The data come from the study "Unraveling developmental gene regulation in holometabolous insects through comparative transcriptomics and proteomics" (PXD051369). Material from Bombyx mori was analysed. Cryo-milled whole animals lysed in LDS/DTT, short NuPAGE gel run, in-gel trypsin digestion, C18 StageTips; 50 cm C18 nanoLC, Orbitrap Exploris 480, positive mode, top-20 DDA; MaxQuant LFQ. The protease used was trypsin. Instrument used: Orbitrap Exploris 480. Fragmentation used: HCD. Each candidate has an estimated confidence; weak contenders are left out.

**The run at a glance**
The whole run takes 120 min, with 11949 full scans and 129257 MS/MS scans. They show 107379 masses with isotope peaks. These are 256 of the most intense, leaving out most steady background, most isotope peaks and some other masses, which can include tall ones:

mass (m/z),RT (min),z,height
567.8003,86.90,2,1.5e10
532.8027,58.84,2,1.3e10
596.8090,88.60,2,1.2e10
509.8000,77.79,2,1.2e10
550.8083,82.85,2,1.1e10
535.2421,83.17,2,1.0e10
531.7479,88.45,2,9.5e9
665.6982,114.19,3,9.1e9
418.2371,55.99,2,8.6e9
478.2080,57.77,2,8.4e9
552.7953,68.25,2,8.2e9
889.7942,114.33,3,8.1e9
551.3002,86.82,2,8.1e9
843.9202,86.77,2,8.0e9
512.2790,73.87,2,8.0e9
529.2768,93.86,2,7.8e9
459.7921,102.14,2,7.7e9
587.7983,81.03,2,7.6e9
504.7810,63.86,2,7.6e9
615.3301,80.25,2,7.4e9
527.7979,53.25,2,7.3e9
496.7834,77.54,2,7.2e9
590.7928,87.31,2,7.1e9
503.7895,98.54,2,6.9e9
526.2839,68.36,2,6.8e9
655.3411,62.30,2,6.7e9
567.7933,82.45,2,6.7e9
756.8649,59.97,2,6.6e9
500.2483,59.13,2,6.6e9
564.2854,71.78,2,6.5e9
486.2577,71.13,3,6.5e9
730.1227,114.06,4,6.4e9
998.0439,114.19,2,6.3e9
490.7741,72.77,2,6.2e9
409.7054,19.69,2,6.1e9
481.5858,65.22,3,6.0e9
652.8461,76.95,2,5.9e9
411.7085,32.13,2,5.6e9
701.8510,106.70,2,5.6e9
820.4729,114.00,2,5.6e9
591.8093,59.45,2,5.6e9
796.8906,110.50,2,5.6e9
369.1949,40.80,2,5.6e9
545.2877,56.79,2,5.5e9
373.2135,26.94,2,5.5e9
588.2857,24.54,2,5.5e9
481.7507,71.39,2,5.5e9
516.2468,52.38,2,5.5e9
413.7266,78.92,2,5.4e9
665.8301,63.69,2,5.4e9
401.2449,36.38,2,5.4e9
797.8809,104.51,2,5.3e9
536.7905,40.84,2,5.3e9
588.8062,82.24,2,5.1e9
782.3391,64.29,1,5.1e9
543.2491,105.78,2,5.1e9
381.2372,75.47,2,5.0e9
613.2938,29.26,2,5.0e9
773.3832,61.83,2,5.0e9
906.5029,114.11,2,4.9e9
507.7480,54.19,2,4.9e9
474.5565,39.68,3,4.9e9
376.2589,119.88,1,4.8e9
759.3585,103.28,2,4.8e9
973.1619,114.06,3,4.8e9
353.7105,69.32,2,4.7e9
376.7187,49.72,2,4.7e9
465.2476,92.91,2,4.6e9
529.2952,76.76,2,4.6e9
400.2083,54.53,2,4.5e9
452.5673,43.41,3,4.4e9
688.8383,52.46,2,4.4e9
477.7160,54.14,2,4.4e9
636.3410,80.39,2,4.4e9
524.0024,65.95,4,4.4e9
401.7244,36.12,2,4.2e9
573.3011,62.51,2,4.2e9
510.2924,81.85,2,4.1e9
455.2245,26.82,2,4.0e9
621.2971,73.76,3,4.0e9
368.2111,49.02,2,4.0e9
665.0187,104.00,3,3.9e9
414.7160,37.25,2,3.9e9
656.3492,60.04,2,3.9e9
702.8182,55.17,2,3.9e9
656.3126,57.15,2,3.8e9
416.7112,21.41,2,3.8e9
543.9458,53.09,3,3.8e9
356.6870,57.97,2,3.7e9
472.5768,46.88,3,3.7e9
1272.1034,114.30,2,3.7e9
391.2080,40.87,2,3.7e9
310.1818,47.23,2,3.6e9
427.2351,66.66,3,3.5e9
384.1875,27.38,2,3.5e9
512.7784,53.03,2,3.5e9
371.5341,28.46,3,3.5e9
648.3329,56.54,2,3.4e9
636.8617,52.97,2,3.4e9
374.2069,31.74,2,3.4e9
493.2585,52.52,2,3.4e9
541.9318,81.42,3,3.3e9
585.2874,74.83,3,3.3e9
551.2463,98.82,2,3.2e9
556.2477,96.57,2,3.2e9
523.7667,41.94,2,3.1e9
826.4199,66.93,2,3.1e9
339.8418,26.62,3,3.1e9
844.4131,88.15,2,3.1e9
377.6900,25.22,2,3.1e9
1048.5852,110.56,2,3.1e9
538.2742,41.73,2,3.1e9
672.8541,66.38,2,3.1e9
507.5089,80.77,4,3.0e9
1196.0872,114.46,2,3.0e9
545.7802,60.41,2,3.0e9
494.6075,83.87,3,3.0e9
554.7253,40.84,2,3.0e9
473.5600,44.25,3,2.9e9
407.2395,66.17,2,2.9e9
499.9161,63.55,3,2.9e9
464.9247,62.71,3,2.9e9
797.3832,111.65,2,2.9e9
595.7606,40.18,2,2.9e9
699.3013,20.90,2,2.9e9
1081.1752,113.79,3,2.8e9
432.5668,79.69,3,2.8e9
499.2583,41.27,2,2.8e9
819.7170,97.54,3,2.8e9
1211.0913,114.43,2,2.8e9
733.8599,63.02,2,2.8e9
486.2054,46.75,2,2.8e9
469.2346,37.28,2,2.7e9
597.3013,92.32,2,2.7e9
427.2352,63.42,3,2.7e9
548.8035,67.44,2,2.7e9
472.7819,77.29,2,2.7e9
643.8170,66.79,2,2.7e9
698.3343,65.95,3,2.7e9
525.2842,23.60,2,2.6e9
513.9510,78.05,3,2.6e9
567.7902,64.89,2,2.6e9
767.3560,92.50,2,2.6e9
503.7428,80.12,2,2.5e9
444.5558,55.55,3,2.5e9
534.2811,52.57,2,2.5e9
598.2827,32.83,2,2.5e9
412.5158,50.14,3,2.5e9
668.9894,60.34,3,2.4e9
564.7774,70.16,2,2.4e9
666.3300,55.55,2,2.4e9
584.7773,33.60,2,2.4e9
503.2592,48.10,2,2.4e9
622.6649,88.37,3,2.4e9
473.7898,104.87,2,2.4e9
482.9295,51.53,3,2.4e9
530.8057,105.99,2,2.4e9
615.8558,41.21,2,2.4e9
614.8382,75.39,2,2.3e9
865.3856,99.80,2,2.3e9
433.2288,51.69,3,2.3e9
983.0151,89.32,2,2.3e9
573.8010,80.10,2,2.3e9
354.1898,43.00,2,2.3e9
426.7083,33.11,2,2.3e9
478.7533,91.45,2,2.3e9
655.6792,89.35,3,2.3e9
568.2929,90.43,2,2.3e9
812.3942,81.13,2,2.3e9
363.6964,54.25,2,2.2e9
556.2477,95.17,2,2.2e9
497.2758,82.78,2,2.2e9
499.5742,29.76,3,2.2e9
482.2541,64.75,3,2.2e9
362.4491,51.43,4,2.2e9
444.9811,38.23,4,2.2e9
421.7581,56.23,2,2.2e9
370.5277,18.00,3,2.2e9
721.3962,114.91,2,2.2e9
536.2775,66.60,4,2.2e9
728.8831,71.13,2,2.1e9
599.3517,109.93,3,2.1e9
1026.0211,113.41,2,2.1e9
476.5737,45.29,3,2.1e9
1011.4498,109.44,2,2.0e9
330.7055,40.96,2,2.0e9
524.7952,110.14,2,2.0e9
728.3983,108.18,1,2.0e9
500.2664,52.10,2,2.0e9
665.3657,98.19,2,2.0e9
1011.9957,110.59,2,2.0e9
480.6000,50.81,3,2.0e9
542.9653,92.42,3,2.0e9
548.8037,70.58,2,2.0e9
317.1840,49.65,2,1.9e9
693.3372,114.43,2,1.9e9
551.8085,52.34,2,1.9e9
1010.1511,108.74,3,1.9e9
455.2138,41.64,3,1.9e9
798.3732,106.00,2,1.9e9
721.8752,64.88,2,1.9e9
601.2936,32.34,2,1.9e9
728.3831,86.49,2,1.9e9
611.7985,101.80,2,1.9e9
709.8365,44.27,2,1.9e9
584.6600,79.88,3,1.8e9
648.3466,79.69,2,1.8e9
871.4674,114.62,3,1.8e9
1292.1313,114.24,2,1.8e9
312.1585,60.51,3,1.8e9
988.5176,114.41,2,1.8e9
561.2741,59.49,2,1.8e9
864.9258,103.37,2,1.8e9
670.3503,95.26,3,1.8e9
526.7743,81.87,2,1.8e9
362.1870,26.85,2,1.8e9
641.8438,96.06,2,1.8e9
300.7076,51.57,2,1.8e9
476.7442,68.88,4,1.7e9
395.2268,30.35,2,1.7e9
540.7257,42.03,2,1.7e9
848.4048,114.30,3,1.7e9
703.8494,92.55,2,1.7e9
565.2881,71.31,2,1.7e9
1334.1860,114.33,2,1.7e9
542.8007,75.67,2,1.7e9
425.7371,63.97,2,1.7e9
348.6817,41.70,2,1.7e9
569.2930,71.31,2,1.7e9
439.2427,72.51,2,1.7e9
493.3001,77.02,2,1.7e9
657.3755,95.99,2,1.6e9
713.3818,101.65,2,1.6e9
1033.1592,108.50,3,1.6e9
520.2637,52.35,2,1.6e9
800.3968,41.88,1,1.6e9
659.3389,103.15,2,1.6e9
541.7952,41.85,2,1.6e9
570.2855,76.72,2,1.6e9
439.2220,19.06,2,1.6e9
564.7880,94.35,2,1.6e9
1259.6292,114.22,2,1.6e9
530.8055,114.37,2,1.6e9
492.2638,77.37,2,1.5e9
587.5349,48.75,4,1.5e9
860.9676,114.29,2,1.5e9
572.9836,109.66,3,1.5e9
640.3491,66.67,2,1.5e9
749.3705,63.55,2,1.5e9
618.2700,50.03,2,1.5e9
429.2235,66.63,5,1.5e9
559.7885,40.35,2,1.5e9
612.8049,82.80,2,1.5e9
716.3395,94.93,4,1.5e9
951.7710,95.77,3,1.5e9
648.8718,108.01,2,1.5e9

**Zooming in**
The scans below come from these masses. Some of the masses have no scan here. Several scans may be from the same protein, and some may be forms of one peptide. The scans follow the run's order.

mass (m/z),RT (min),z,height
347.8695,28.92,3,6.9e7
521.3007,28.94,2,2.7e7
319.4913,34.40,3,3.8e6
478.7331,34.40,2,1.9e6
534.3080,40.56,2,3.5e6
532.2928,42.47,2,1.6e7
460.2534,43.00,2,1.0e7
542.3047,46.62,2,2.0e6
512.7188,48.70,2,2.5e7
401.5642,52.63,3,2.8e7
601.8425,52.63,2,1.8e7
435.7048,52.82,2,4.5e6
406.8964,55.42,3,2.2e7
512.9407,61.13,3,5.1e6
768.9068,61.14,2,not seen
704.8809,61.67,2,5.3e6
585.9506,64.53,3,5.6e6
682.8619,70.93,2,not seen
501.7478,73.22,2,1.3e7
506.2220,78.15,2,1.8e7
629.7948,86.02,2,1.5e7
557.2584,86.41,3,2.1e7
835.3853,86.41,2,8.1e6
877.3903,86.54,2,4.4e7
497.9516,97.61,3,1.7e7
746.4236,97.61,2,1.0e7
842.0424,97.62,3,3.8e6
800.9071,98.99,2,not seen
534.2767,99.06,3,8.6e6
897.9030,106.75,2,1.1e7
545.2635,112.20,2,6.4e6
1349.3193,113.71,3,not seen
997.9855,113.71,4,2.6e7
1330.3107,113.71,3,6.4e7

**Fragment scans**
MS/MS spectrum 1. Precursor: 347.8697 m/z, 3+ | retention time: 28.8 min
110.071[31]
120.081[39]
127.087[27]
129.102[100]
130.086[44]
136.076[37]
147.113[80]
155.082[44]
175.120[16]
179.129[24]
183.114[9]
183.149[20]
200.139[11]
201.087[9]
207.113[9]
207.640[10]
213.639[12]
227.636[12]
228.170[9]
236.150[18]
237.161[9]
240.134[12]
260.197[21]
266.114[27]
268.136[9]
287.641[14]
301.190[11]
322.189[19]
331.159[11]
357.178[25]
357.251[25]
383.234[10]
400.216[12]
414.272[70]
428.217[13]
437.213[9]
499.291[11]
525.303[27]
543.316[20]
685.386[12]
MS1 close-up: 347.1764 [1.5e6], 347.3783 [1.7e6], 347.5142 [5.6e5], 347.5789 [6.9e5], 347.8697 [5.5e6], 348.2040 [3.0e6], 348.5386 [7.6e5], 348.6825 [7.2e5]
Sequence: VKEAAEGPLK
Conf.: almost certain
Also possible: none
Source protein: Glyceraldehyde-3-phosphate dehydrogenase (BmGAPDH, Q1EPM0)
Fragment matches: y1-H2O (129.102) | y1-NH3 (130.086) | y1 (147.113) | y3++ (179.129) | y4++ (207.640) | b2 (228.170) | y2 (260.197) | y3 (357.251) | y4 (414.272) | b5 (499.291) | y5-H2O (525.303) | y5 (543.316) | y7 (685.386)

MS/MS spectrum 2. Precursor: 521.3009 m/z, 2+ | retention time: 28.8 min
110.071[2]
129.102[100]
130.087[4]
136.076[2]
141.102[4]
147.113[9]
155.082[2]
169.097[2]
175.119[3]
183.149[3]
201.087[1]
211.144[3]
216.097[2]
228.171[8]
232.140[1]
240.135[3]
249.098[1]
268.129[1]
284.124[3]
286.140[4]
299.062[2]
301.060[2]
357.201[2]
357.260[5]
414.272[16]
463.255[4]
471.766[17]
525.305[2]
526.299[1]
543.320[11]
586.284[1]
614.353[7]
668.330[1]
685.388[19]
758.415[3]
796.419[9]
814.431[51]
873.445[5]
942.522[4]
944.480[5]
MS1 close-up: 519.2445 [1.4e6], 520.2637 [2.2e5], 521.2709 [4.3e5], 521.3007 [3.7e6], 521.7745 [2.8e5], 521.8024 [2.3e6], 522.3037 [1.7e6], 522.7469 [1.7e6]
The same neutral mass as scan 1, in a different charge state and at about the same time. Recurring here: that scan's b2, y1, y4 and y7.
Sequence: VKEAAEGPLK
Conf.: almost certain
Also possible: none
Source protein: Glyceraldehyde-3-phosphate dehydrogenase (BmGAPDH, Q1EPM0)
Fragment matches: y1-H2O (129.102) | y1-NH3 (130.087) | y1 (147.113) | int. GP (155.082) | int. EA (201.087) | b2-NH3 (211.144) | b2 (228.171) | int. EGP (284.124) | y4 (414.272) | y9-NH3++ (463.255) | y9++ (471.766) | y5-H2O (525.305) | y6 (614.353) | b7-NH3 (668.330) | y7 (685.388) | y8-H2O (796.419) | y8 (814.431) | y9 (942.522)

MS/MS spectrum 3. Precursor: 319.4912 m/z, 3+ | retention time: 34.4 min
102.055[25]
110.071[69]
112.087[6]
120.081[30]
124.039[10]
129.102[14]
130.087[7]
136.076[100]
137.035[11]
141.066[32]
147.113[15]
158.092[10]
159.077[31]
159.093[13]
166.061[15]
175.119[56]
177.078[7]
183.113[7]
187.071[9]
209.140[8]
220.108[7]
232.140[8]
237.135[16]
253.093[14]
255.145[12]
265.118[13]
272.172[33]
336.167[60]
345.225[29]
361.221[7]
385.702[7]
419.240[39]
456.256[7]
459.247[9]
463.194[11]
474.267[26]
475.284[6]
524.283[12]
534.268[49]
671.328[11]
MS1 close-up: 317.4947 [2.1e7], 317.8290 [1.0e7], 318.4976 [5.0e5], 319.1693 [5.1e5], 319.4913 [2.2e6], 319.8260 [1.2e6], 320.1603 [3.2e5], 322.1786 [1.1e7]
Sequence: GEVHDFPR
Conf.: almost certain
Also possible: none
Source protein: Beta-hexosaminidase (BmGlcNAcase2, A4PHN7)
Fragment matches: immonium E (102.055) | immonium H (110.071) | immonium R-NH3 (112.087) | immonium F (120.081) | y1-NH3 (158.092) | a2 (159.077) | y1 (175.119) | b2 (187.071) | int. VH-CO (209.140) | int. VH (237.135) | int. HD (253.093) | y2-NH3 (255.145) | y2 (272.172) | y5++ (336.167) | y6++ (385.702) | y3 (419.240) | y4 (534.268) | y5 (671.328)

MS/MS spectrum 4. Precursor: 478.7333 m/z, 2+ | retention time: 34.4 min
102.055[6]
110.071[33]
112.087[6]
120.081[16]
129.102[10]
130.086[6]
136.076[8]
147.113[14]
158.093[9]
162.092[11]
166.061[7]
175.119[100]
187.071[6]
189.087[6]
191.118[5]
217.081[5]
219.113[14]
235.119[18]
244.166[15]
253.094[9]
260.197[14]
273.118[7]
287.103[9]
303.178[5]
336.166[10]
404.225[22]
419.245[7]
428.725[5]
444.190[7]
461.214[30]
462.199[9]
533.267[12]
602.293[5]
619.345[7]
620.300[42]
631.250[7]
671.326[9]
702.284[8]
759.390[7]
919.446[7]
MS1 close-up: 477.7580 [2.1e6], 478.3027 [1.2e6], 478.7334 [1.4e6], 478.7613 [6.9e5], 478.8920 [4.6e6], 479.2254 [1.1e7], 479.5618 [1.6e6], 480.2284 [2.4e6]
Same neutral mass as scan 3, in a different charge state and at about the same time. Recurring here: that scan's b2, y1, y5 and y5++.
Sequence: GEVHDFPR
Conf.: highly likely
Also possible: none
Source protein: Beta-hexosaminidase (BmGlcNAcase2, A4PHN7)
Fragment matches: immonium E (102.055) | immonium H (110.071) | immonium R-NH3 (112.087) | immonium F (120.081) | y1-NH3 (158.093) | y1 (175.119) | b2 (187.071) | y5++ (336.166) | y5 (671.326)

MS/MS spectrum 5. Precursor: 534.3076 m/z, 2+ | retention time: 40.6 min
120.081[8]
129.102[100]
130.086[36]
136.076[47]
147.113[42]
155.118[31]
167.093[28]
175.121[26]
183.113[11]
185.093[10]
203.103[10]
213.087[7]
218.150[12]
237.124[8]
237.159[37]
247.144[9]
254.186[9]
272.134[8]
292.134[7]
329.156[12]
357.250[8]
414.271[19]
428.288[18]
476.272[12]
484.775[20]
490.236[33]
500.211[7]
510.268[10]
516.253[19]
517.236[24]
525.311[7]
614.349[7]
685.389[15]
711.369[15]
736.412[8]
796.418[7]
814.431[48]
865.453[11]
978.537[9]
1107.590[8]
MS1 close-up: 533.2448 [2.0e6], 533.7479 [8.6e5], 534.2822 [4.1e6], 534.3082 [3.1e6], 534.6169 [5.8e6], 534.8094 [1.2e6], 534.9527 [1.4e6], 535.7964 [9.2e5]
Against scan 1, this peptide measures about 26.01 Da heavier. The peaks in common include that scan's y1, y3, y4 and y7. Moved by the same mass: that scan's b2 to 254.186.
Sequence: (+26)-VKEAAEGPLK
Conf.: more likely than not
Also possible: none
Source protein: Glyceraldehyde-3-phosphate dehydrogenase (BmGAPDH, Q1EPM0), if the peptide is right
Fragment matches: y1-H2O (129.102) | y1-NH3 (130.086) | y1 (147.113) | b2-NH3 (237.159) | b2 (254.186) | y3 (357.250) | y4 (414.271) | y6 (614.349) | y7 (685.389) | b7 (711.369) | y8-H2O (796.418) | y8 (814.431)

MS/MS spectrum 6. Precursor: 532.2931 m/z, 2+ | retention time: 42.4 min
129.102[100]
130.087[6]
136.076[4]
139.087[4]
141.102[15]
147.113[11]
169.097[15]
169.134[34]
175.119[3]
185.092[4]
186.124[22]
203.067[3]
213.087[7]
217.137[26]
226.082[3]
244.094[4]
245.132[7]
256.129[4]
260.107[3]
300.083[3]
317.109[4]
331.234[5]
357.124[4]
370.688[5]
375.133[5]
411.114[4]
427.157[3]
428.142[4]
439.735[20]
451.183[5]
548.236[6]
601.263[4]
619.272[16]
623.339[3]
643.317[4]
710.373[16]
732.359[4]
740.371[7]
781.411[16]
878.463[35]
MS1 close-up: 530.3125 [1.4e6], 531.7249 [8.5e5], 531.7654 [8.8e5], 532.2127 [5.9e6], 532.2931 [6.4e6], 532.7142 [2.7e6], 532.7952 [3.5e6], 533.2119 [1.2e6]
Sequence: GKPASYEAIK
Conf.: almost certain
Also possible: none
Source protein: Glyceraldehyde-3-phosphate dehydrogenase (BmGAPDH, Q1EPM0)
Fragment matches: y1-H2O (129.102) | y1-NH3 (130.087) | immonium Y (136.076) | y1 (147.113) | b2-NH3 (169.097) | b2 (186.124) | int. PAS (256.129) | y3 (331.234) | y8++ (439.735) | int. ASYE (451.183) | int. PASYE (548.236) | int. PASYEA (619.272) | y5 (623.339) | y6 (710.373) | y7 (781.411) | y8 (878.463)

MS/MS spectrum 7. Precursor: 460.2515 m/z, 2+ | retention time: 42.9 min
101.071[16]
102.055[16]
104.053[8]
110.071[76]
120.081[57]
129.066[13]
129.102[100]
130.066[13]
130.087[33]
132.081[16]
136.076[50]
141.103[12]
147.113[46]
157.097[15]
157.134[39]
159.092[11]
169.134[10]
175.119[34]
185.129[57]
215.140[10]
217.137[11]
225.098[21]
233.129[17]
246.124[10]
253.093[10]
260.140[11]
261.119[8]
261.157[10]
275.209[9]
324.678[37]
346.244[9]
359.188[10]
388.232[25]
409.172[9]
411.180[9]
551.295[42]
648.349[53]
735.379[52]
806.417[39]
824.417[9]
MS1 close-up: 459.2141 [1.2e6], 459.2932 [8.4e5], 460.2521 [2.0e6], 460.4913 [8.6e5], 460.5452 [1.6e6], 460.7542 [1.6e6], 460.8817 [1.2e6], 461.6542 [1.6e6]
Sequence: IASPYVNR
Conf.: almost certain
Also possible: none
Source protein: Beta-hexosaminidase (BmGlcNAcase2, A4PHN7)
Fragment matches: immonium Y (136.076) | a2 (157.134) | y1 (175.119) | b2 (185.129) | y5++ (324.678) | y6-H2O++ (359.188) | y3 (388.232) | y4 (551.295) | y5 (648.349) | y6 (735.379) | y7 (806.417)

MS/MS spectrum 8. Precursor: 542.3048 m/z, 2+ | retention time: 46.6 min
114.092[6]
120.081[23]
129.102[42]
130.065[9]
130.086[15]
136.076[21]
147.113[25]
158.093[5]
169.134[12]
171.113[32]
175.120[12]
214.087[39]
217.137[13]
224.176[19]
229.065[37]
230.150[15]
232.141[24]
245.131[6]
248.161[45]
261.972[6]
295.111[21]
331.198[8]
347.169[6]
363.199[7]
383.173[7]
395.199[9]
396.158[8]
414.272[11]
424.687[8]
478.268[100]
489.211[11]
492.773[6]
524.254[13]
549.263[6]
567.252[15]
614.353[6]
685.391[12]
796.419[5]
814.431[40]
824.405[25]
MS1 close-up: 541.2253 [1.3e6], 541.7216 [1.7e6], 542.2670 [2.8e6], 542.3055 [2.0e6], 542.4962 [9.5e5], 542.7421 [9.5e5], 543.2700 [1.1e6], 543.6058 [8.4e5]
Compared with scan 1, the neutral mass is about 42.01 Da heavier. Recurring here: that scan's y1, y4 and y7.
Sequence: (ac)-VKEAAEGPLK
Conf.: about even
Also possible: VK(ac)EAAEGPLK, less likely
Source protein: Glyceraldehyde-3-phosphate dehydrogenase (BmGAPDH, Q1EPM0)
Fragment matches for the first candidate: a1 (114.092) | y1-H2O (129.102) | y1-NH3 (130.086) | y1 (147.113) | y4 (414.272) | y6 (614.353) | y7 (685.391) | y8-H2O (796.419) | y8 (814.431)

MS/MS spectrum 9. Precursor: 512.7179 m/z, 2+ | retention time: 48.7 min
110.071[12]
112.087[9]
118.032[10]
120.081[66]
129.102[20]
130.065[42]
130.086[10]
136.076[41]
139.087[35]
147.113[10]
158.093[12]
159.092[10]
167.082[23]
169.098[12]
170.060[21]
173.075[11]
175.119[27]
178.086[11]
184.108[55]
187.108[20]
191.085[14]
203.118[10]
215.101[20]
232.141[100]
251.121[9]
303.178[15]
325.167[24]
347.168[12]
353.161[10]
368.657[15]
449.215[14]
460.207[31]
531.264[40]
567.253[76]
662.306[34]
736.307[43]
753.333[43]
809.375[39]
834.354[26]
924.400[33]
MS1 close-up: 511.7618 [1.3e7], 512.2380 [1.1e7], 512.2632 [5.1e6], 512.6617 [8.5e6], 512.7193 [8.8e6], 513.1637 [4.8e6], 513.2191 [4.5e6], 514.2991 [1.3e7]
Sequence: unknown

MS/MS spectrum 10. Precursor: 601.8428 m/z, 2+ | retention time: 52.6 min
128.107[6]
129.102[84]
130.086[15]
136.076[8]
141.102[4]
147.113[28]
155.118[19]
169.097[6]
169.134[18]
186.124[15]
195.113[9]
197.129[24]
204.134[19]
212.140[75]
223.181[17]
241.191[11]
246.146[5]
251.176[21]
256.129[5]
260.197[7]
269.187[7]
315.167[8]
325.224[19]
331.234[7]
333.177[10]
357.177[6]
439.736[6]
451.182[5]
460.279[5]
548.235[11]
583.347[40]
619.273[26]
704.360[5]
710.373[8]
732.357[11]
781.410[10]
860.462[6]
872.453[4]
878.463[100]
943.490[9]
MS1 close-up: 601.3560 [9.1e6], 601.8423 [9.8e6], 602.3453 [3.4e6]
Relative to scan 6, this peptide measures about 139.10 Da heavier. Recurring here: that scan's y1, y3, y6, y7, y8 and y8++. Shifted by that mass: that scan's b2 to 325.224 (b3 here).
Sequence: (+26)-LGKPASYEAIK
Conf.: highly likely
Also possible: none
Source protein: Glyceraldehyde-3-phosphate dehydrogenase (BmGAPDH, Q1EPM0)
Fragment matches: y1-H2O (129.102) | y1-NH3 (130.086) | immonium Y (136.076) | y1 (147.113) | a2 (169.134) | b2 (197.129) | int. PAS (256.129) | y2 (260.197) | b3 (325.224) | y3 (331.234) | y8++ (439.736) | int. ASYE (451.182) | y4 (460.279) | int. PASYE (548.235) | int. PASYEA (619.273) | y6 (710.373) | y7 (781.410) | b8 (872.453) | y8 (878.463) | b9 (943.490)

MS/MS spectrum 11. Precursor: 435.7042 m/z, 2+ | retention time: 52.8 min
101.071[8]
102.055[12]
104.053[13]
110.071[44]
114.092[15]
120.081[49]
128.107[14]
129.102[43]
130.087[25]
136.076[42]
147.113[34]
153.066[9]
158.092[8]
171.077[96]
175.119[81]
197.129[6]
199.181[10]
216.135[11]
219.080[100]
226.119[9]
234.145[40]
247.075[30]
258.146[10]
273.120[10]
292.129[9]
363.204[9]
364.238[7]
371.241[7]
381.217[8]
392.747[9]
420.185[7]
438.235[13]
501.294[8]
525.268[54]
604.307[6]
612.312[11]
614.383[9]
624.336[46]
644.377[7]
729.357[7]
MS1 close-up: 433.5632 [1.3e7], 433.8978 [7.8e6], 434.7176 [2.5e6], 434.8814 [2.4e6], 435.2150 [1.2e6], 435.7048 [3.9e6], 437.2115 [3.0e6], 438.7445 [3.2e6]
Sequence: DMVSGFSK
Conf.: almost certain
Also possible: none
Source protein: Beta-hexosaminidase (BmGlcNAcase2, A4PHN7)
Fragment matches: immonium M (104.053) | immonium F (120.081) | y1-H2O (129.102) | y1-NH3 (130.087) | y1 (147.113) | y2-H2O (216.135) | a2 (219.080) | y2 (234.145) | b2 (247.075) | int. SGF (292.129) | y3-H2O (363.204) | y3 (381.217) | y4 (438.235) | y5 (525.268) | y6 (624.336)

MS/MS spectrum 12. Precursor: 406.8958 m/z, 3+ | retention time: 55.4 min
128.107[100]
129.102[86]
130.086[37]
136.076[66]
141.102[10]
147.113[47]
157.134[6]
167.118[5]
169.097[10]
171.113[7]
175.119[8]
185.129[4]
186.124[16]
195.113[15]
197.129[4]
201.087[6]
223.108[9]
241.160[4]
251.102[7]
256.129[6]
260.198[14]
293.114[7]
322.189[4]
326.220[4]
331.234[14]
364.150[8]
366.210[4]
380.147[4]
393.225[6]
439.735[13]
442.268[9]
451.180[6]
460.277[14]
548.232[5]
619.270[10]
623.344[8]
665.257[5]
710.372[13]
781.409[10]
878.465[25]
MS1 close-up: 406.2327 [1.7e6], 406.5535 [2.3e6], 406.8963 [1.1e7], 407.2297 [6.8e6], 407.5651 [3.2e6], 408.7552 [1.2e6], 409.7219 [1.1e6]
Relative to scan 10, the neutral mass is about 15.99 Da heavier. The peaks in common include scan 10's y1, y2, y3, y4, y6, y7, y8 and y8++.
Sequence: (ac)-LGKPASYEAIK
Conf.: more likely than not
Also possible: LGK(ac)PASYEAIK, less likely
Source protein: Glyceraldehyde-3-phosphate dehydrogenase (BmGAPDH, Q1EPM0)
Fragment matches for the first candidate: a1 (128.107) | y1-H2O (129.102) | y1-NH3 (130.086) | immonium Y (136.076) | int. PA-CO (141.102) | y1 (147.113) | int. PA (169.097) | b3++ (171.113) | a2 (185.129) | int. GK (186.124) | b2-H2O (195.113) | int. EA (201.087) | int. SY-CO (223.108) | int. SY (251.102) | int. PAS (256.129) | y2 (260.198) | int. YE (293.114) | y3 (331.234) | int. YEA (364.150) | int. SYE (380.147) | y8++ (439.735) | y4-H2O (442.268) | int. ASYE (451.180) | y4 (460.277) | int. PASYE (548.232) | int. PASYEA (619.270) | y5 (623.344) | y6 (710.372) | y7 (781.409) | y8 (878.465)

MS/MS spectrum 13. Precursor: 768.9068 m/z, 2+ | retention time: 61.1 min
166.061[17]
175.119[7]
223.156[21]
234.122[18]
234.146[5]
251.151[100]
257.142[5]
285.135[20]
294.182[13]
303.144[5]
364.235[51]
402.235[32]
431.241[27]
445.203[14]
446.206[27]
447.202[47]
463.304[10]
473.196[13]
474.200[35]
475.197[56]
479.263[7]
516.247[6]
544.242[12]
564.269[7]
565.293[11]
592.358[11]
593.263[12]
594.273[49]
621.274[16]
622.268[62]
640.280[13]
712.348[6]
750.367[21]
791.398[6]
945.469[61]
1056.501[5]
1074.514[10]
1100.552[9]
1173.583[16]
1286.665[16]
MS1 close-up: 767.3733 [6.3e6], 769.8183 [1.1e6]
Sequence: LHIVEPGPEYPASK
Conf.: almost certain
Also possible: none
Source protein: Beta-hexosaminidase (BmGlcNAcase2, A4PHN7)
Fragment matches: a2 (223.156) | y2 (234.146) | b2 (251.151) | b3 (364.235) | y4 (402.235) | b4 (463.304) | int. HIVE (479.263) | int. PGPEY (544.242) | y7 (791.398) | y9 (945.469) | y10-H2O (1056.501) | y10 (1074.514) | y11 (1173.583) | y12 (1286.665)

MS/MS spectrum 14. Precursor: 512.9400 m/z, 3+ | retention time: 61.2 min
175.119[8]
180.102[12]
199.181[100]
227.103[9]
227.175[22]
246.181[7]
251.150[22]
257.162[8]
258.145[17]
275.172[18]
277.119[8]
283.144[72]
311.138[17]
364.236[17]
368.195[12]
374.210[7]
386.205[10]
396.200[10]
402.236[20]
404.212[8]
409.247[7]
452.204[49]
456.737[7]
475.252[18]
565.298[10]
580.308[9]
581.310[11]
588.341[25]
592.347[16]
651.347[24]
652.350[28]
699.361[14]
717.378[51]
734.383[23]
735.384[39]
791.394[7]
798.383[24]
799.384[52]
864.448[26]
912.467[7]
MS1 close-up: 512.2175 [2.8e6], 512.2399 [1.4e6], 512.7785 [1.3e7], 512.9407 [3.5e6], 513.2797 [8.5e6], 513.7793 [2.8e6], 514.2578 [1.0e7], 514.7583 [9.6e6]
Same neutral mass as scan 13, in a different charge state and at about the same time. Shared peaks include that scan's b2, b3, y4 and y7.
Sequence: LHIVEPGPEYPASK
Conf.: almost certain
Also possible: none
Source protein: Beta-hexosaminidase (BmGlcNAcase2, A4PHN7)
Fragment matches: b2 (251.150) | b3 (364.236) | y7++ (396.200) | y4 (402.236) | y5 (565.298) | b5 (592.347) | y7 (791.394)

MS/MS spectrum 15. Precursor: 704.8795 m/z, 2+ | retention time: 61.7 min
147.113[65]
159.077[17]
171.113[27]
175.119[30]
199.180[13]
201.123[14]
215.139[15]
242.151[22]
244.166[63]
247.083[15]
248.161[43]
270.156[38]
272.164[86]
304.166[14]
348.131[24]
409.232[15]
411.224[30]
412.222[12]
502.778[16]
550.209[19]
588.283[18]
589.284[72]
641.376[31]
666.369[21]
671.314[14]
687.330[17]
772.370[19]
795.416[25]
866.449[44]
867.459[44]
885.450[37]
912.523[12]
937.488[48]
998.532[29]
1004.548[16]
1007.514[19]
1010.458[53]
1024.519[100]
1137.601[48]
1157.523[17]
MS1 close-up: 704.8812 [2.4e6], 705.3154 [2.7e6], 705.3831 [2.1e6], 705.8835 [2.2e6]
Sequence: LGAYHETLIYTK
Conf.: almost certain
Also possible: none
Source protein: Beta-hexosaminidase (BmGlcNAcase2, A4PHN7)
Fragment matches: y1 (147.113) | b2 (171.113) | b3 (242.151) | y2 (248.161) | y3 (411.224) | y8++ (502.778) | b6 (671.314) | b7 (772.370) | b8 (885.450) | b9 (998.532) | y8 (1004.548)

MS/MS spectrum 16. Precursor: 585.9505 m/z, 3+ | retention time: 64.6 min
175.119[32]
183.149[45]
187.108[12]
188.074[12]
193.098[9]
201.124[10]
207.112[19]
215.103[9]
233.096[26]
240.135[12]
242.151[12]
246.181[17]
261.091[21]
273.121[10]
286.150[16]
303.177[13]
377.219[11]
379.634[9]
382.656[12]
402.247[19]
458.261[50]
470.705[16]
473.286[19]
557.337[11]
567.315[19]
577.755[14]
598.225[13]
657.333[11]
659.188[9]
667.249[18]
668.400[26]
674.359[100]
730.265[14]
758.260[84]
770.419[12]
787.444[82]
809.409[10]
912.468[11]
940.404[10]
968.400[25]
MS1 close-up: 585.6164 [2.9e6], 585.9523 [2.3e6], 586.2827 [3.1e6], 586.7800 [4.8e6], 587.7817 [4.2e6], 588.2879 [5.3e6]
Sequence: VMDHDC(cam)PILSNAVQR as its M+1 isotope
Conf.: almost certain
Also possible: none
Source protein: Beta-hexosaminidase (BmGlcNAcase2, A4PHN7)
Fragment matches: y1 (175.119) | int. LS (201.124) | int. SNA (273.121) | y2-NH3 (286.150) | y2 (303.177) | b6++ (379.634) | y3 (402.247) | y4 (473.286) | b5 (598.225) | y6-NH3 (657.333) | y6 (674.359) | a6 (730.265) | b6 (758.260) | y7-NH3 (770.419) | y7 (787.444) | a8 (940.404) | b8 (968.400)

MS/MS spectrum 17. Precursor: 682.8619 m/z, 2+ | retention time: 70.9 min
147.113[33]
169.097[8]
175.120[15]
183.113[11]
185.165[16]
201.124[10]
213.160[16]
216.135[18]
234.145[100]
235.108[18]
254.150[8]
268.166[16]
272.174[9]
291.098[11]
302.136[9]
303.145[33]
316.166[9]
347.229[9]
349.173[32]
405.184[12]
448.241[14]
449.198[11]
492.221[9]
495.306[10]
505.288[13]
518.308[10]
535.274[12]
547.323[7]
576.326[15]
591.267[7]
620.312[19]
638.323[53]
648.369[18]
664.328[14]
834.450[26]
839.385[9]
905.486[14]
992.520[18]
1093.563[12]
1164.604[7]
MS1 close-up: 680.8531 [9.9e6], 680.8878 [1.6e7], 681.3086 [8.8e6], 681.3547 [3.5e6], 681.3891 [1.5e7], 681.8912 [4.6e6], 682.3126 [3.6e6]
Sequence: LSATSAWTATTVR
Conf.: almost certain
Also possible: none
Source protein: SUN domain-containing protein (A0A8R1WJ53)
Fragment matches: y1 (175.120) | b2-H2O (183.113) | b2 (201.124) | b3-H2O (254.150) | y5 (547.323) | y6 (648.369) | y7 (834.450) | y8 (905.486) | y9 (992.520) | y10 (1093.563) | y11 (1164.604)

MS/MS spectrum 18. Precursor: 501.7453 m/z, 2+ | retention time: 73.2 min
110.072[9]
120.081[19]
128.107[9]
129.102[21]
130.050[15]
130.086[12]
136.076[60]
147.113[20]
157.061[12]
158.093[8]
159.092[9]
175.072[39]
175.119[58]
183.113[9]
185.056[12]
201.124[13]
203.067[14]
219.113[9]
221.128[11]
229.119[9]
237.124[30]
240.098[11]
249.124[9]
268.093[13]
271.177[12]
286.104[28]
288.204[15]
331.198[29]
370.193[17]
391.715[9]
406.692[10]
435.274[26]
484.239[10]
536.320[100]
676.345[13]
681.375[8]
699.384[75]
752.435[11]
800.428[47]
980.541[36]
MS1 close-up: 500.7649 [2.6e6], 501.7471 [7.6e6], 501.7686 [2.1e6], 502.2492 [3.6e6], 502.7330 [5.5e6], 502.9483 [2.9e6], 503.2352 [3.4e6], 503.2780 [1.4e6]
Sequence: DSTYTFLR
Conf.: highly likely
Also possible: none
Source protein: Beta-hexosaminidase (BmGlcNAcase2, A4PHN7)
Fragment matches: immonium F (120.081) | immonium Y (136.076) | y1-NH3 (158.093) | a2 (175.072) | y1 (175.119) | b2-H2O (185.056) | b2 (203.067) | int. TF-CO (221.128) | int. TF (249.124) | y2-NH3 (271.177) | b3-H2O (286.104) | y2 (288.204) | y6-H2O++ (391.715) | y3 (435.274) | y4 (536.320) | y5-H2O (681.375) | y5 (699.384) | y6 (800.428)

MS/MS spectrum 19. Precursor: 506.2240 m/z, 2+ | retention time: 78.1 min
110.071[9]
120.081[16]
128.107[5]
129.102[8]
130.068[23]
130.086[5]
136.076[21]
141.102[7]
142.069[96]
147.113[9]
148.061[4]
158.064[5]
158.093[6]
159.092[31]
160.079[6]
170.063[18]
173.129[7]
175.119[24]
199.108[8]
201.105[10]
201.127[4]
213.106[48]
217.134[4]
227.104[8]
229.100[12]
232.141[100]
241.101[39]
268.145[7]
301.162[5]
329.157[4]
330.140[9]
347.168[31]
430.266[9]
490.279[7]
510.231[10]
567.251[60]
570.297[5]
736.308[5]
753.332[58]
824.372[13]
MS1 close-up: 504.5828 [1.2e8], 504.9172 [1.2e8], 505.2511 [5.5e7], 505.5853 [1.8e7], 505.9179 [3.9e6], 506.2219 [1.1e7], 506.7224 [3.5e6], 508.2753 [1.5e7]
Sequence: none found

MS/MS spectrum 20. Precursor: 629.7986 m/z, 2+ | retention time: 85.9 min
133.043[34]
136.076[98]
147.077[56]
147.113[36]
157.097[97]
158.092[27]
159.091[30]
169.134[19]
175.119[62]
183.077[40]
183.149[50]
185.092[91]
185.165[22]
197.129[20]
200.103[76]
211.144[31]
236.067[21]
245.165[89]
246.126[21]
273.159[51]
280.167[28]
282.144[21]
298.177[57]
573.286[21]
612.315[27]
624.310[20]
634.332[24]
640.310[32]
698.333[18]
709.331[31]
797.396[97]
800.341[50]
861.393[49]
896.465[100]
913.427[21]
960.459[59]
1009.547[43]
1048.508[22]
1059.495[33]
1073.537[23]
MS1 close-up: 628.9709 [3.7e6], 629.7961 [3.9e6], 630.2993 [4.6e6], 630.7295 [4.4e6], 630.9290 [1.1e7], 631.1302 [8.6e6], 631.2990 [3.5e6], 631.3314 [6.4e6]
Sequence: AQPPSGPGFC(cam)LGA
Conf.: about even
Also possible: none
Source protein: Beta-hexosaminidase (BmGlcNAcase2, A4PHN7), if the peptide is right
Fragment matches: immonium C(cam) (133.043) | y2 (147.077) | b2-NH3 (183.077) | b2 (200.103) | y11 (1059.495)

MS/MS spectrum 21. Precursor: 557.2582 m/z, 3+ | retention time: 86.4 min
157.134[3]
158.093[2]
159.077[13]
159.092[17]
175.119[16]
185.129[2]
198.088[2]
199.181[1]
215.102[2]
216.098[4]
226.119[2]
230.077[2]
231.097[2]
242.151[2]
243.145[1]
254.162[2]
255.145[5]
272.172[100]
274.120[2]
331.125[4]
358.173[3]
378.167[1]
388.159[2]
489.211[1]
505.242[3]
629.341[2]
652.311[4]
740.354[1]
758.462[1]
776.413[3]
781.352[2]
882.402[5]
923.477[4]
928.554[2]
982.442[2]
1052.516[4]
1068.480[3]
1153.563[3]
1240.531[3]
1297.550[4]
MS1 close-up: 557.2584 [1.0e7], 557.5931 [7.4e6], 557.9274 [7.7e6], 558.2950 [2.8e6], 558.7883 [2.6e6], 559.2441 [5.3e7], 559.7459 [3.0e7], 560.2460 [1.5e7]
Sequence: TGGDWTEFFNKDPR
Conf.: almost certain
Also possible: none
Source protein: Beta-hexosaminidase (BmGlcNAcase2, A4PHN7)
Fragment matches: y1-NH3 (158.093) | b2 (159.077) | immonium W (159.092) | y1 (175.119) | b3-H2O (198.088) | b3 (216.098) | int. GGD (230.077) | int. TE (231.097) | int. NK (243.145) | y2-H2O (254.162) | y2-NH3 (255.145) | y2 (272.172) | b4 (331.125) | int. NKD (358.173) | int. TEF (378.167) | int. FNKD (505.242) | y5 (629.341) | y6 (776.413) | y7 (923.477) | y8 (1052.516) | y9 (1153.563)

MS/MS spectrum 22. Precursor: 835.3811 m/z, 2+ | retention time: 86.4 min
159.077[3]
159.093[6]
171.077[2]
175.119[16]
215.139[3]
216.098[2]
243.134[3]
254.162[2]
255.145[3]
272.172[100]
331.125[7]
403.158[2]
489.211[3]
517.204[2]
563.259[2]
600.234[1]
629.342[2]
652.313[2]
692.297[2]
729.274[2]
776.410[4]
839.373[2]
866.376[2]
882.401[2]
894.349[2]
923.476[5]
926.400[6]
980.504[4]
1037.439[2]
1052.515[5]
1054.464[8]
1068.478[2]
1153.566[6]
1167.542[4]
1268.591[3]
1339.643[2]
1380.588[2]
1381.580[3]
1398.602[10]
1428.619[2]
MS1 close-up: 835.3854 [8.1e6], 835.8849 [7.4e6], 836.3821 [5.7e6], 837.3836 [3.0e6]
Same neutral mass as scan 21, in a different charge state and at about the same time. The peaks in common include scan 21's b4, y1, y2, y5, y6, y7, y8 and y9.
Sequence: TGGDWTEFFNKDPR
Conf.: almost certain
Also possible: none
Source protein: Beta-hexosaminidase (BmGlcNAcase2, A4PHN7)
Fragment matches: b2 (159.077) | immonium W (159.093) | y1 (175.119) | b3 (216.098) | y2-H2O (254.162) | y2-NH3 (255.145) | y2 (272.172) | b4 (331.125) | a5 (489.211) | b5 (517.204) | y5 (629.342) | y6 (776.410) | y7 (923.476) | y8 (1052.515) | y9 (1153.566) | y10 (1339.643) | b12-H2O (1380.588) | b12-NH3 (1381.580) | b12 (1398.602)

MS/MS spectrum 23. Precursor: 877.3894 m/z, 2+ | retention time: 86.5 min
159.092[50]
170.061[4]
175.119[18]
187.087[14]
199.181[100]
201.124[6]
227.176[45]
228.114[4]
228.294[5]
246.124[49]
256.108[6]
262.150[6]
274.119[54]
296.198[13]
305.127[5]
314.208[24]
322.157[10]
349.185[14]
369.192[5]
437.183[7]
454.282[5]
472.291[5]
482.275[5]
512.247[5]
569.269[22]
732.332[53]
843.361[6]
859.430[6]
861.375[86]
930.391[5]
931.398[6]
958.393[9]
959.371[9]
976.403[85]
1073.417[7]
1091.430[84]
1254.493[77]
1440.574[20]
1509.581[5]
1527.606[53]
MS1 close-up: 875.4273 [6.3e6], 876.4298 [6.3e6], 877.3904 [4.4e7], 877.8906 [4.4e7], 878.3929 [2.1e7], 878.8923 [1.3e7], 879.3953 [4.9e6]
Sequence: LISWYDN(deam)EYGYSSR
Conf.: almost certain
Also possible: none
Source protein: Glyceraldehyde-3-phosphate dehydrogenase (BmGAPDH, Q1EPM0)
Fragment matches: immonium W (159.092) | y1 (175.119) | a2 (199.181) | int. IS (201.124) | b2 (227.176) | int. SW-CO (246.124) | int. SW-H2O (256.108) | y2 (262.150) | int. SW (274.119) | b3-H2O (296.198) | b3 (314.208) | y3 (349.185) | int. SWY (437.183) | b4-H2O (482.275) | y4 (512.247) | y5 (569.269) | y6 (732.332) | y7-H2O (843.361) | y7 (861.375) | y8-H2O (958.393) | y8-NH3 (959.371) | y8 (976.403) | y9-H2O (1073.417) | y9 (1091.430) | y10 (1254.493) | y11 (1440.574) | y12 (1527.606)

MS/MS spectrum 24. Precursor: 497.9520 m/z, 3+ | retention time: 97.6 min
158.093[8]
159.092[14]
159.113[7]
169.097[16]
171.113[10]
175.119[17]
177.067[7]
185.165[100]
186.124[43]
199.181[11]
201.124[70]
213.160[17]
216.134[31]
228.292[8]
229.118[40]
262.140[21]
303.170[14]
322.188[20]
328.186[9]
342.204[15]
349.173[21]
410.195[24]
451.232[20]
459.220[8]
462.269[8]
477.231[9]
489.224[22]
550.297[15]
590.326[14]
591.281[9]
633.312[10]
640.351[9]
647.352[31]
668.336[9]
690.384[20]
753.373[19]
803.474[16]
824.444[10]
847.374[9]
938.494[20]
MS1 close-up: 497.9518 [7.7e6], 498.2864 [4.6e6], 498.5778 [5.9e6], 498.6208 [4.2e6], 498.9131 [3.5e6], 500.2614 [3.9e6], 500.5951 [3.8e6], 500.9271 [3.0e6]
Sequence: VIDLIK(cam)YIQSKD
Conf.: highly likely
Also possible: none
Source protein: Glyceraldehyde-3-phosphate dehydrogenase (BmGAPDH, Q1EPM0)
Fragment matches: a2 (185.165) | b2 (213.160) | y2 (262.140) | b3 (328.186) | int. IDL (342.204) | y3 (349.173) | y4-H2O (459.220) | int. IK(cam)Y (462.269) | y4 (477.231) | y10++ (640.351) | y6 (753.373) | y7 (938.494)

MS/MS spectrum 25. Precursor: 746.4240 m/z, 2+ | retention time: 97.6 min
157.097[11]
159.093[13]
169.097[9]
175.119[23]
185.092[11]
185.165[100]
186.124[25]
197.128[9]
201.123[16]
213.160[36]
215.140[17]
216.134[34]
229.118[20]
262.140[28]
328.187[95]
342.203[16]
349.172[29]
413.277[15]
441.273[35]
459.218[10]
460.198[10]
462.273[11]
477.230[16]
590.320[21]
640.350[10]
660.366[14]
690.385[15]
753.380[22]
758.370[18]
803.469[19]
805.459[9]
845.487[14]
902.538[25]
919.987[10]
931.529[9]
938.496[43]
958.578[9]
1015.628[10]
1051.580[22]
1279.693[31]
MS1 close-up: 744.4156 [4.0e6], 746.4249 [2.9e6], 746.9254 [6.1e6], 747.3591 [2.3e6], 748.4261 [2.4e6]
Same neutral mass as scan 24, at another charge and at about the same time. Shared peaks include that scan's b2, b3, y2, y3, y4, y6, y7 and y10++.
Sequence: VIDLIK(cam)YIQSKD
Conf.: highly likely
Also possible: none
Source protein: Glyceraldehyde-3-phosphate dehydrogenase (BmGAPDH, Q1EPM0)
Fragment matches: a2 (185.165) | int. ID-CO (201.123) | b2 (213.160) | int. SK (216.134) | int. ID (229.118) | y2 (262.140) | b3 (328.187) | int. IDL (342.203) | y3 (349.172) | a4 (413.277) | b4 (441.273) | y4-H2O (459.218) | int. IK(cam)Y (462.273) | y4 (477.230) | y5 (590.320) | y10++ (640.350) | y6 (753.380) | b7 (902.538) | y7 (938.496) | b8 (1015.628) | y8 (1051.580) | y10 (1279.693)

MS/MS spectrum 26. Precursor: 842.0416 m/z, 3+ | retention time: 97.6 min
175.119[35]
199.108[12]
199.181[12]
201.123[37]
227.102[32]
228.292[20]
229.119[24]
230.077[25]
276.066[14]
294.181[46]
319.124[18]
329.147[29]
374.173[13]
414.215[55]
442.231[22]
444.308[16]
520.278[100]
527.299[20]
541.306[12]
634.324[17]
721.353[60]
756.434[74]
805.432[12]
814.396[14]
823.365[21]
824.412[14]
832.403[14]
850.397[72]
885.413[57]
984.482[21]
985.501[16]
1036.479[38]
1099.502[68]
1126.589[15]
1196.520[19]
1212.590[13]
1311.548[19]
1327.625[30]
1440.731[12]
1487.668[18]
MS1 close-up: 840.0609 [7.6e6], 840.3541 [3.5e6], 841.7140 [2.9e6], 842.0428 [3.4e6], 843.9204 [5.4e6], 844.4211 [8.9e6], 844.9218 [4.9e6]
Sequence: YIHIGGDEVDLDC(cam)WESNPEFK as its M+1 isotope
Conf.: almost certain
Also possible: none
Source protein: Beta-hexosaminidase (BmGlcNAcase2, A4PHN7)
Fragment matches: int. PE-CO (199.108) | int. EV-CO (201.123) | int. PE (227.102) | int. EV (229.119) | int. GGD (230.077) | int. DC(cam) (276.066) | y2 (294.181) | int. PEF (374.173) | b3 (414.215) | y4 (520.278) | b4 (527.299) | y5 (634.324) | y6 (721.353) | y7 (850.397) | b8 (885.413) | b9 (984.482) | y8 (1036.479) | b10 (1099.502) | y9 (1196.520) | b11 (1212.590) | y10 (1311.548) | b12 (1327.625) | b13 (1487.668)

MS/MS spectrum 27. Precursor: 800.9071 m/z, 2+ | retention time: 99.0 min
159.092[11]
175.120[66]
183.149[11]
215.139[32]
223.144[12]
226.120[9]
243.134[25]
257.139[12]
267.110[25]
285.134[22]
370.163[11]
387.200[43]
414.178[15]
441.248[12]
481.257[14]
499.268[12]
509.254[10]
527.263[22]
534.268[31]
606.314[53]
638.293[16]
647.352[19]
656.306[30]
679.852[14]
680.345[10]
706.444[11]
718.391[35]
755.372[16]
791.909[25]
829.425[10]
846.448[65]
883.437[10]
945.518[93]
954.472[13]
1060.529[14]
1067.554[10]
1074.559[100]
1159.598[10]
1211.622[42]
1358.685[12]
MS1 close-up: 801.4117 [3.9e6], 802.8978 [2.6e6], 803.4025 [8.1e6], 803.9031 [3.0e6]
Sequence: ELFHEVQALFPDR
Conf.: almost certain
Also possible: none
Source protein: Beta-hexosaminidase (BmGlcNAcase2, A4PHN7)
Fragment matches: y1 (175.120) | a2 (215.139) | b2 (243.134) | int. FH-CO (257.139) | int. HE (267.110) | int. FH (285.134) | y3 (387.200) | int. FHE (414.178) | a4 (499.268) | b4-H2O (509.254) | b4 (527.263) | y4 (534.268) | y10++ (606.314) | b5-H2O (638.293) | y5 (647.352) | b5 (656.306) | y11++ (679.852) | y6 (718.391) | b6 (755.372) | prec-H2O++ (791.909) | y7-NH3 (829.425) | y7 (846.448) | b7 (883.437) | y8 (945.518) | b8 (954.472) | b9 (1067.554) | y9 (1074.559) | y10 (1211.622) | y11 (1358.685)

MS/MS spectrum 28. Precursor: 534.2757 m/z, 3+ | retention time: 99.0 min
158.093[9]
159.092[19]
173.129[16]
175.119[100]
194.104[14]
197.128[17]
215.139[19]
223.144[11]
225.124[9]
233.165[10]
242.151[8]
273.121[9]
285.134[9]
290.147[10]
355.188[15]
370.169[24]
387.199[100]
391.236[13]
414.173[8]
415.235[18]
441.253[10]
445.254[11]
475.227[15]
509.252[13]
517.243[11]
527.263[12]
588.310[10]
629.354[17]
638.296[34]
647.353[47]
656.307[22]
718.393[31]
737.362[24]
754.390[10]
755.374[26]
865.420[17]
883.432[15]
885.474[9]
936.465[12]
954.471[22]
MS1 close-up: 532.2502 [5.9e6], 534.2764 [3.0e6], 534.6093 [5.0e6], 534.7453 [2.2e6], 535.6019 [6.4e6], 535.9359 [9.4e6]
Same neutral mass as scan 27, in a different charge state and at about the same time. The peaks in common include scan 27's b5, b6, b7, b8, y1, y3, y5 and y6.
Sequence: ELFHEVQALFPDR
Conf.: almost certain
Also possible: none
Source protein: Beta-hexosaminidase (BmGlcNAcase2, A4PHN7)
Fragment matches: y1-NH3 (158.093) | y1 (175.119) | y3++ (194.104) | a2 (215.139) | b2-H2O (225.124) | y2-NH3 (273.121) | int. FH (285.134) | y2 (290.147) | y3-NH3 (370.169) | y3 (387.199) | b4-H2O (509.252) | y4-NH3 (517.243) | b4 (527.263) | b5-H2O (638.296) | y5 (647.353) | b5 (656.307) | y6 (718.393) | b6-H2O (737.362) | b6 (755.374) | b7-H2O (865.420) | b7 (883.432) | b8-H2O (936.465) | b8 (954.471)

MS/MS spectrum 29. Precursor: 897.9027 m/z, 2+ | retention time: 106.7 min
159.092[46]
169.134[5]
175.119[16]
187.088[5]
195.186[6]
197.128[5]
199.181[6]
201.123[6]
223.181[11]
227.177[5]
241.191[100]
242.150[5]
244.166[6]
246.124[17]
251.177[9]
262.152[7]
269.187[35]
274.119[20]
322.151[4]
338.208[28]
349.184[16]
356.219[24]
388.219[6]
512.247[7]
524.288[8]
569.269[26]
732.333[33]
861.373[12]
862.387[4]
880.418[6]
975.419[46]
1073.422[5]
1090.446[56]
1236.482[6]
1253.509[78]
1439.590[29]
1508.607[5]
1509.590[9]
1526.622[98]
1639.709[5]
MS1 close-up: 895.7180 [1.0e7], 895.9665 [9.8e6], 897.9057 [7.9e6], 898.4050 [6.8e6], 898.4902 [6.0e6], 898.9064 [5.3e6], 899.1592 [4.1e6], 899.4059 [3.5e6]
Relative to scan 23, the neutral mass is about 41.03 Da heavier. Shared peaks include that scan's y1, y2, y3, y4, y5, y6 and y7.
Sequence: (ac)-LISWYDNEYGYSSR
Conf.: more likely than not
Also possible: none
Source protein: Glyceraldehyde-3-phosphate dehydrogenase (BmGAPDH, Q1EPM0), if the peptide is right
Fragment matches: immonium W (159.092) | y1 (175.119) | int. IS (201.123) | a2 (241.191) | int. SW-CO (246.124) | b2-H2O (251.177) | y2 (262.152) | b2 (269.187) | int. SW (274.119) | b3-H2O (338.208) | y3 (349.184) | b3 (356.219) | y4 (512.247) | b4-H2O (524.288) | y5 (569.269) | y6 (732.333) | y7 (861.373) | y8 (975.419) | y9-NH3 (1073.422) | y9 (1090.446) | y10-NH3 (1236.482) | y10 (1253.509) | y11 (1439.590) | y12-H2O (1508.607) | y12-NH3 (1509.590) | y12 (1526.622) | y13 (1639.709)

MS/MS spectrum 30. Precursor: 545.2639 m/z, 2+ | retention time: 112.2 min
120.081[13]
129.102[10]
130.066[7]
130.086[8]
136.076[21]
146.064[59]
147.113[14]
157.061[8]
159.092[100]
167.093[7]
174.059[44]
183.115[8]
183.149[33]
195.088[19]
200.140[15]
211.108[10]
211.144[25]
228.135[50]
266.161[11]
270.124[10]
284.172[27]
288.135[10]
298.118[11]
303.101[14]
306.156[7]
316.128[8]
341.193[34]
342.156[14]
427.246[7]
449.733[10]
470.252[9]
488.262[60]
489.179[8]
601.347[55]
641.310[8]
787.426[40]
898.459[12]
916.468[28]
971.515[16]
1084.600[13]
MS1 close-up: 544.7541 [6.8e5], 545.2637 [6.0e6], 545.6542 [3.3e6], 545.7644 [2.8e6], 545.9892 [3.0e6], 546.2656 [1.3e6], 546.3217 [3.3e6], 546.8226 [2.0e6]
Sequence: (ac)-MEWLFGHK
Conf.: almost certain
Also possible: none
Source protein: Charged multivesicular body protein 2a (A0A8R2AIF4)
Fragment matches: immonium F (120.081) | y1-H2O (129.102) | y1-NH3 (130.086) | a1 (146.064) | y1 (147.113) | immonium W (159.092) | int. GH-CO (167.093) | b1 (174.059) | int. GH (195.088) | y2-H2O (266.161) | y2 (284.172) | int. EW-CO (288.135) | int. EW-H2O (298.118) | b2 (303.101) | int. EW (316.128) | y3 (341.193) | int. FGH (342.156) | y7-H2O++ (449.733) | y4-H2O (470.252) | y4 (488.262) | b3 (489.179) | y5 (601.347) | y6 (787.426) | y7-H2O (898.459) | y7 (916.468)

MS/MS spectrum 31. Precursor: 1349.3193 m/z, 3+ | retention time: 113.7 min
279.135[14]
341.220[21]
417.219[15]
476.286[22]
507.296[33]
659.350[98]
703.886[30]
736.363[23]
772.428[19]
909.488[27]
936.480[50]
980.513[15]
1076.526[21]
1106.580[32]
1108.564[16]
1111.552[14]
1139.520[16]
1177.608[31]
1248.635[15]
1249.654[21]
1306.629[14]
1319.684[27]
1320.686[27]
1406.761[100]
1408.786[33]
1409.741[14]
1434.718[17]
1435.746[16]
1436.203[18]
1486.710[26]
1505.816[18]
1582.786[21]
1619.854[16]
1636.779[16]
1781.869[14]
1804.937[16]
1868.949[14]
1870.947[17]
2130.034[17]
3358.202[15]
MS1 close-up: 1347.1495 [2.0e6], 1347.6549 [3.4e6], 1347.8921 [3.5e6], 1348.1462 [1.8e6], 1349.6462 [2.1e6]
Sequence: GILGYTEDQVVSSDFIGDSH(cam)SSIFDAAAGISLNDNFVK
Conf.: less likely
Also possible: GILGYTEDQVVSSD(cam)FIGDSHSSIFDAAAGISLNDNFVK, less likely
Source protein: Glyceraldehyde-3-phosphate dehydrogenase (BmGAPDH, Q1EPM0), if the peptide is right
Fragment matches for the first candidate: b4 (341.220) | y4 (507.296) | y6 (736.363) | y8 (936.480) | b10 (1076.526) | y10 (1106.580) | y11 (1177.608) | y12 (1248.635) | b24++ (1306.629) | y13 (1319.684) | y13 iso1 (1320.686) | y14 (1434.718) | y27++ (1436.203) | b17 (1781.869) | y18 (1868.949)

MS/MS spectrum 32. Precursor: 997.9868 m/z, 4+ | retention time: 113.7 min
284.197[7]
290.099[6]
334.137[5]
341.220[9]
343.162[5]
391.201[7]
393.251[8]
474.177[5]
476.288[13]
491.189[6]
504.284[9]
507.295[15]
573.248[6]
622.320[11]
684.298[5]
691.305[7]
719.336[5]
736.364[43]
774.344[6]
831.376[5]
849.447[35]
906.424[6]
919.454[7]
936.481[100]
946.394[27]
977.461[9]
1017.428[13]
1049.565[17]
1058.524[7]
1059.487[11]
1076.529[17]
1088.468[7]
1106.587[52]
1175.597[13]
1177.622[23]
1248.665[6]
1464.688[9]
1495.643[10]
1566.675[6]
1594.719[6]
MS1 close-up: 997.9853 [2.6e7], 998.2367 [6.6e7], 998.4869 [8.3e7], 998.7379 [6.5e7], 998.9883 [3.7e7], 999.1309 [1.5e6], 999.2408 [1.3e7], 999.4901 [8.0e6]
Sequence: GILGYTEDQVVSSDFIGDSHSSIFDAAAGISLNDNFVK
Conf.: highly likely
Also possible: none
Source protein: Glyceraldehyde-3-phosphate dehydrogenase (BmGAPDH, Q1EPM0)
Fragment matches: b3 (284.197) | int. SSD (290.099) | b4 (341.220) | int. DQV (343.162) | y3 (393.251) | a5 (476.288) | int. NDNF (491.189) | b5 (504.284) | y4 (507.295) | y5 (622.320) | y6-NH3 (719.336) | y6 (736.364) | y7 (849.447) | y8-NH3 (919.454) | y8 (936.481) | b9 (977.461) | y9 (1049.565) | b10-H2O (1058.524) | b10 (1076.529) | y10 (1106.587) | b11 (1175.597) | y11 (1177.622) | y12 (1248.665) | b14 (1464.688) | b15-NH3 (1594.719)

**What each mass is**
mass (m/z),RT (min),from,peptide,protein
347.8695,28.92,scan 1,VKEAAEGPLK,BmGAPDH
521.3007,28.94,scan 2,VKEAAEGPLK,BmGAPDH
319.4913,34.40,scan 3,GEVHDFPR,BmGlcNAcase2
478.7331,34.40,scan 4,GEVHDFPR,BmGlcNAcase2
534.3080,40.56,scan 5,(+26)-VKEAAEGPLK (uncertain),"BmGAPDH, if the peptide is right"
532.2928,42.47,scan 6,GKPASYEAIK,BmGAPDH
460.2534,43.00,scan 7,IASPYVNR,BmGlcNAcase2
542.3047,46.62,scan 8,(ac)-VKEAAEGPLK (site uncertain),BmGAPDH
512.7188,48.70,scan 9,unknown,-
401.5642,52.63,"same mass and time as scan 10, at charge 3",(+26)-LGKPASYEAIK,BmGAPDH
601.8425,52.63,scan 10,(+26)-LGKPASYEAIK,BmGAPDH
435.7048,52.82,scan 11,DMVSGFSK,BmGlcNAcase2
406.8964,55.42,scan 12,(ac)-LGKPASYEAIK (site uncertain),BmGAPDH
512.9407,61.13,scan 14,LHIVEPGPEYPASK,BmGlcNAcase2
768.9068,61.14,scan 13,LHIVEPGPEYPASK,BmGlcNAcase2
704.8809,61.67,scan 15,LGAYHETLIYTK,BmGlcNAcase2
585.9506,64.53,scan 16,VMDHDC(cam)PILSNAVQR as its M+1 isotope,BmGlcNAcase2
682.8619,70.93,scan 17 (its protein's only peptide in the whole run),LSATSAWTATTVR,SUN domain-containing protein (A0A8R1WJ53) (rests on one peptide)
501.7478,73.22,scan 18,DSTYTFLR,BmGlcNAcase2
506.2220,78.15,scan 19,unknown,-
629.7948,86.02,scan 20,AQPPSGPGFC(cam)LGA (uncertain),"BmGlcNAcase2, if the peptide is right"
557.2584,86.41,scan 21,TGGDWTEFFNKDPR,BmGlcNAcase2
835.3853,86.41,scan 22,TGGDWTEFFNKDPR,BmGlcNAcase2
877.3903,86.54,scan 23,LISWYDN(deam)EYGYSSR,BmGAPDH
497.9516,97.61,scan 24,VIDLIK(cam)YIQSKD,BmGAPDH
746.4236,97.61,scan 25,VIDLIK(cam)YIQSKD,BmGAPDH
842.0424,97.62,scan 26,YIHIGGDEVDLDC(cam)WESNPEFK as its M+1 isotope,BmGlcNAcase2
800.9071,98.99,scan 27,ELFHEVQALFPDR,BmGlcNAcase2
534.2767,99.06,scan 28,ELFHEVQALFPDR,BmGlcNAcase2
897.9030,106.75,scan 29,(ac)-LISWYDNEYGYSSR (uncertain),"BmGAPDH, if the peptide is right"
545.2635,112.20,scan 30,(ac)-MEWLFGHK,Charged multivesicular body protein 2a (A0A8R2AIF4)
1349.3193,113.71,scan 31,GILGYTEDQVVSSDFIGDSH(cam)SSIFDAAAGISLNDNFVK (only a guess),"BmGAPDH, if the peptide is right"
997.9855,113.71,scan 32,GILGYTEDQVVSSDFIGDSHSSIFDAAAGISLNDNFVK,BmGAPDH
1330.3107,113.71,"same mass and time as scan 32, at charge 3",GILGYTEDQVVSSDFIGDSHSSIFDAAAGISLNDNFVK,BmGAPDH

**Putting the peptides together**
- Scans 1, 2, 6, 8, 10, 12, 23, 24, 25 and 32: 6 peptides of Glyceraldehyde-3-phosphate dehydrogenase (BmGAPDH, Q1EPM0). These scans cover residues 246-256 and 259-332 of its 332 residues. Scans 5, 29 and 31 may belong here too.
- Scans 3, 4, 7, 11, 13, 14, 15, 16, 18, 21, 22, 26, 27 and 28: 10 peptides of Beta-hexosaminidase (BmGlcNAcase2, A4PHN7). These scans cover residues 19-32, 60-74, 85-92, 174-181, 239-250, 309-350 and 435-456 of its 536 residues. Scan 20 may belong here too.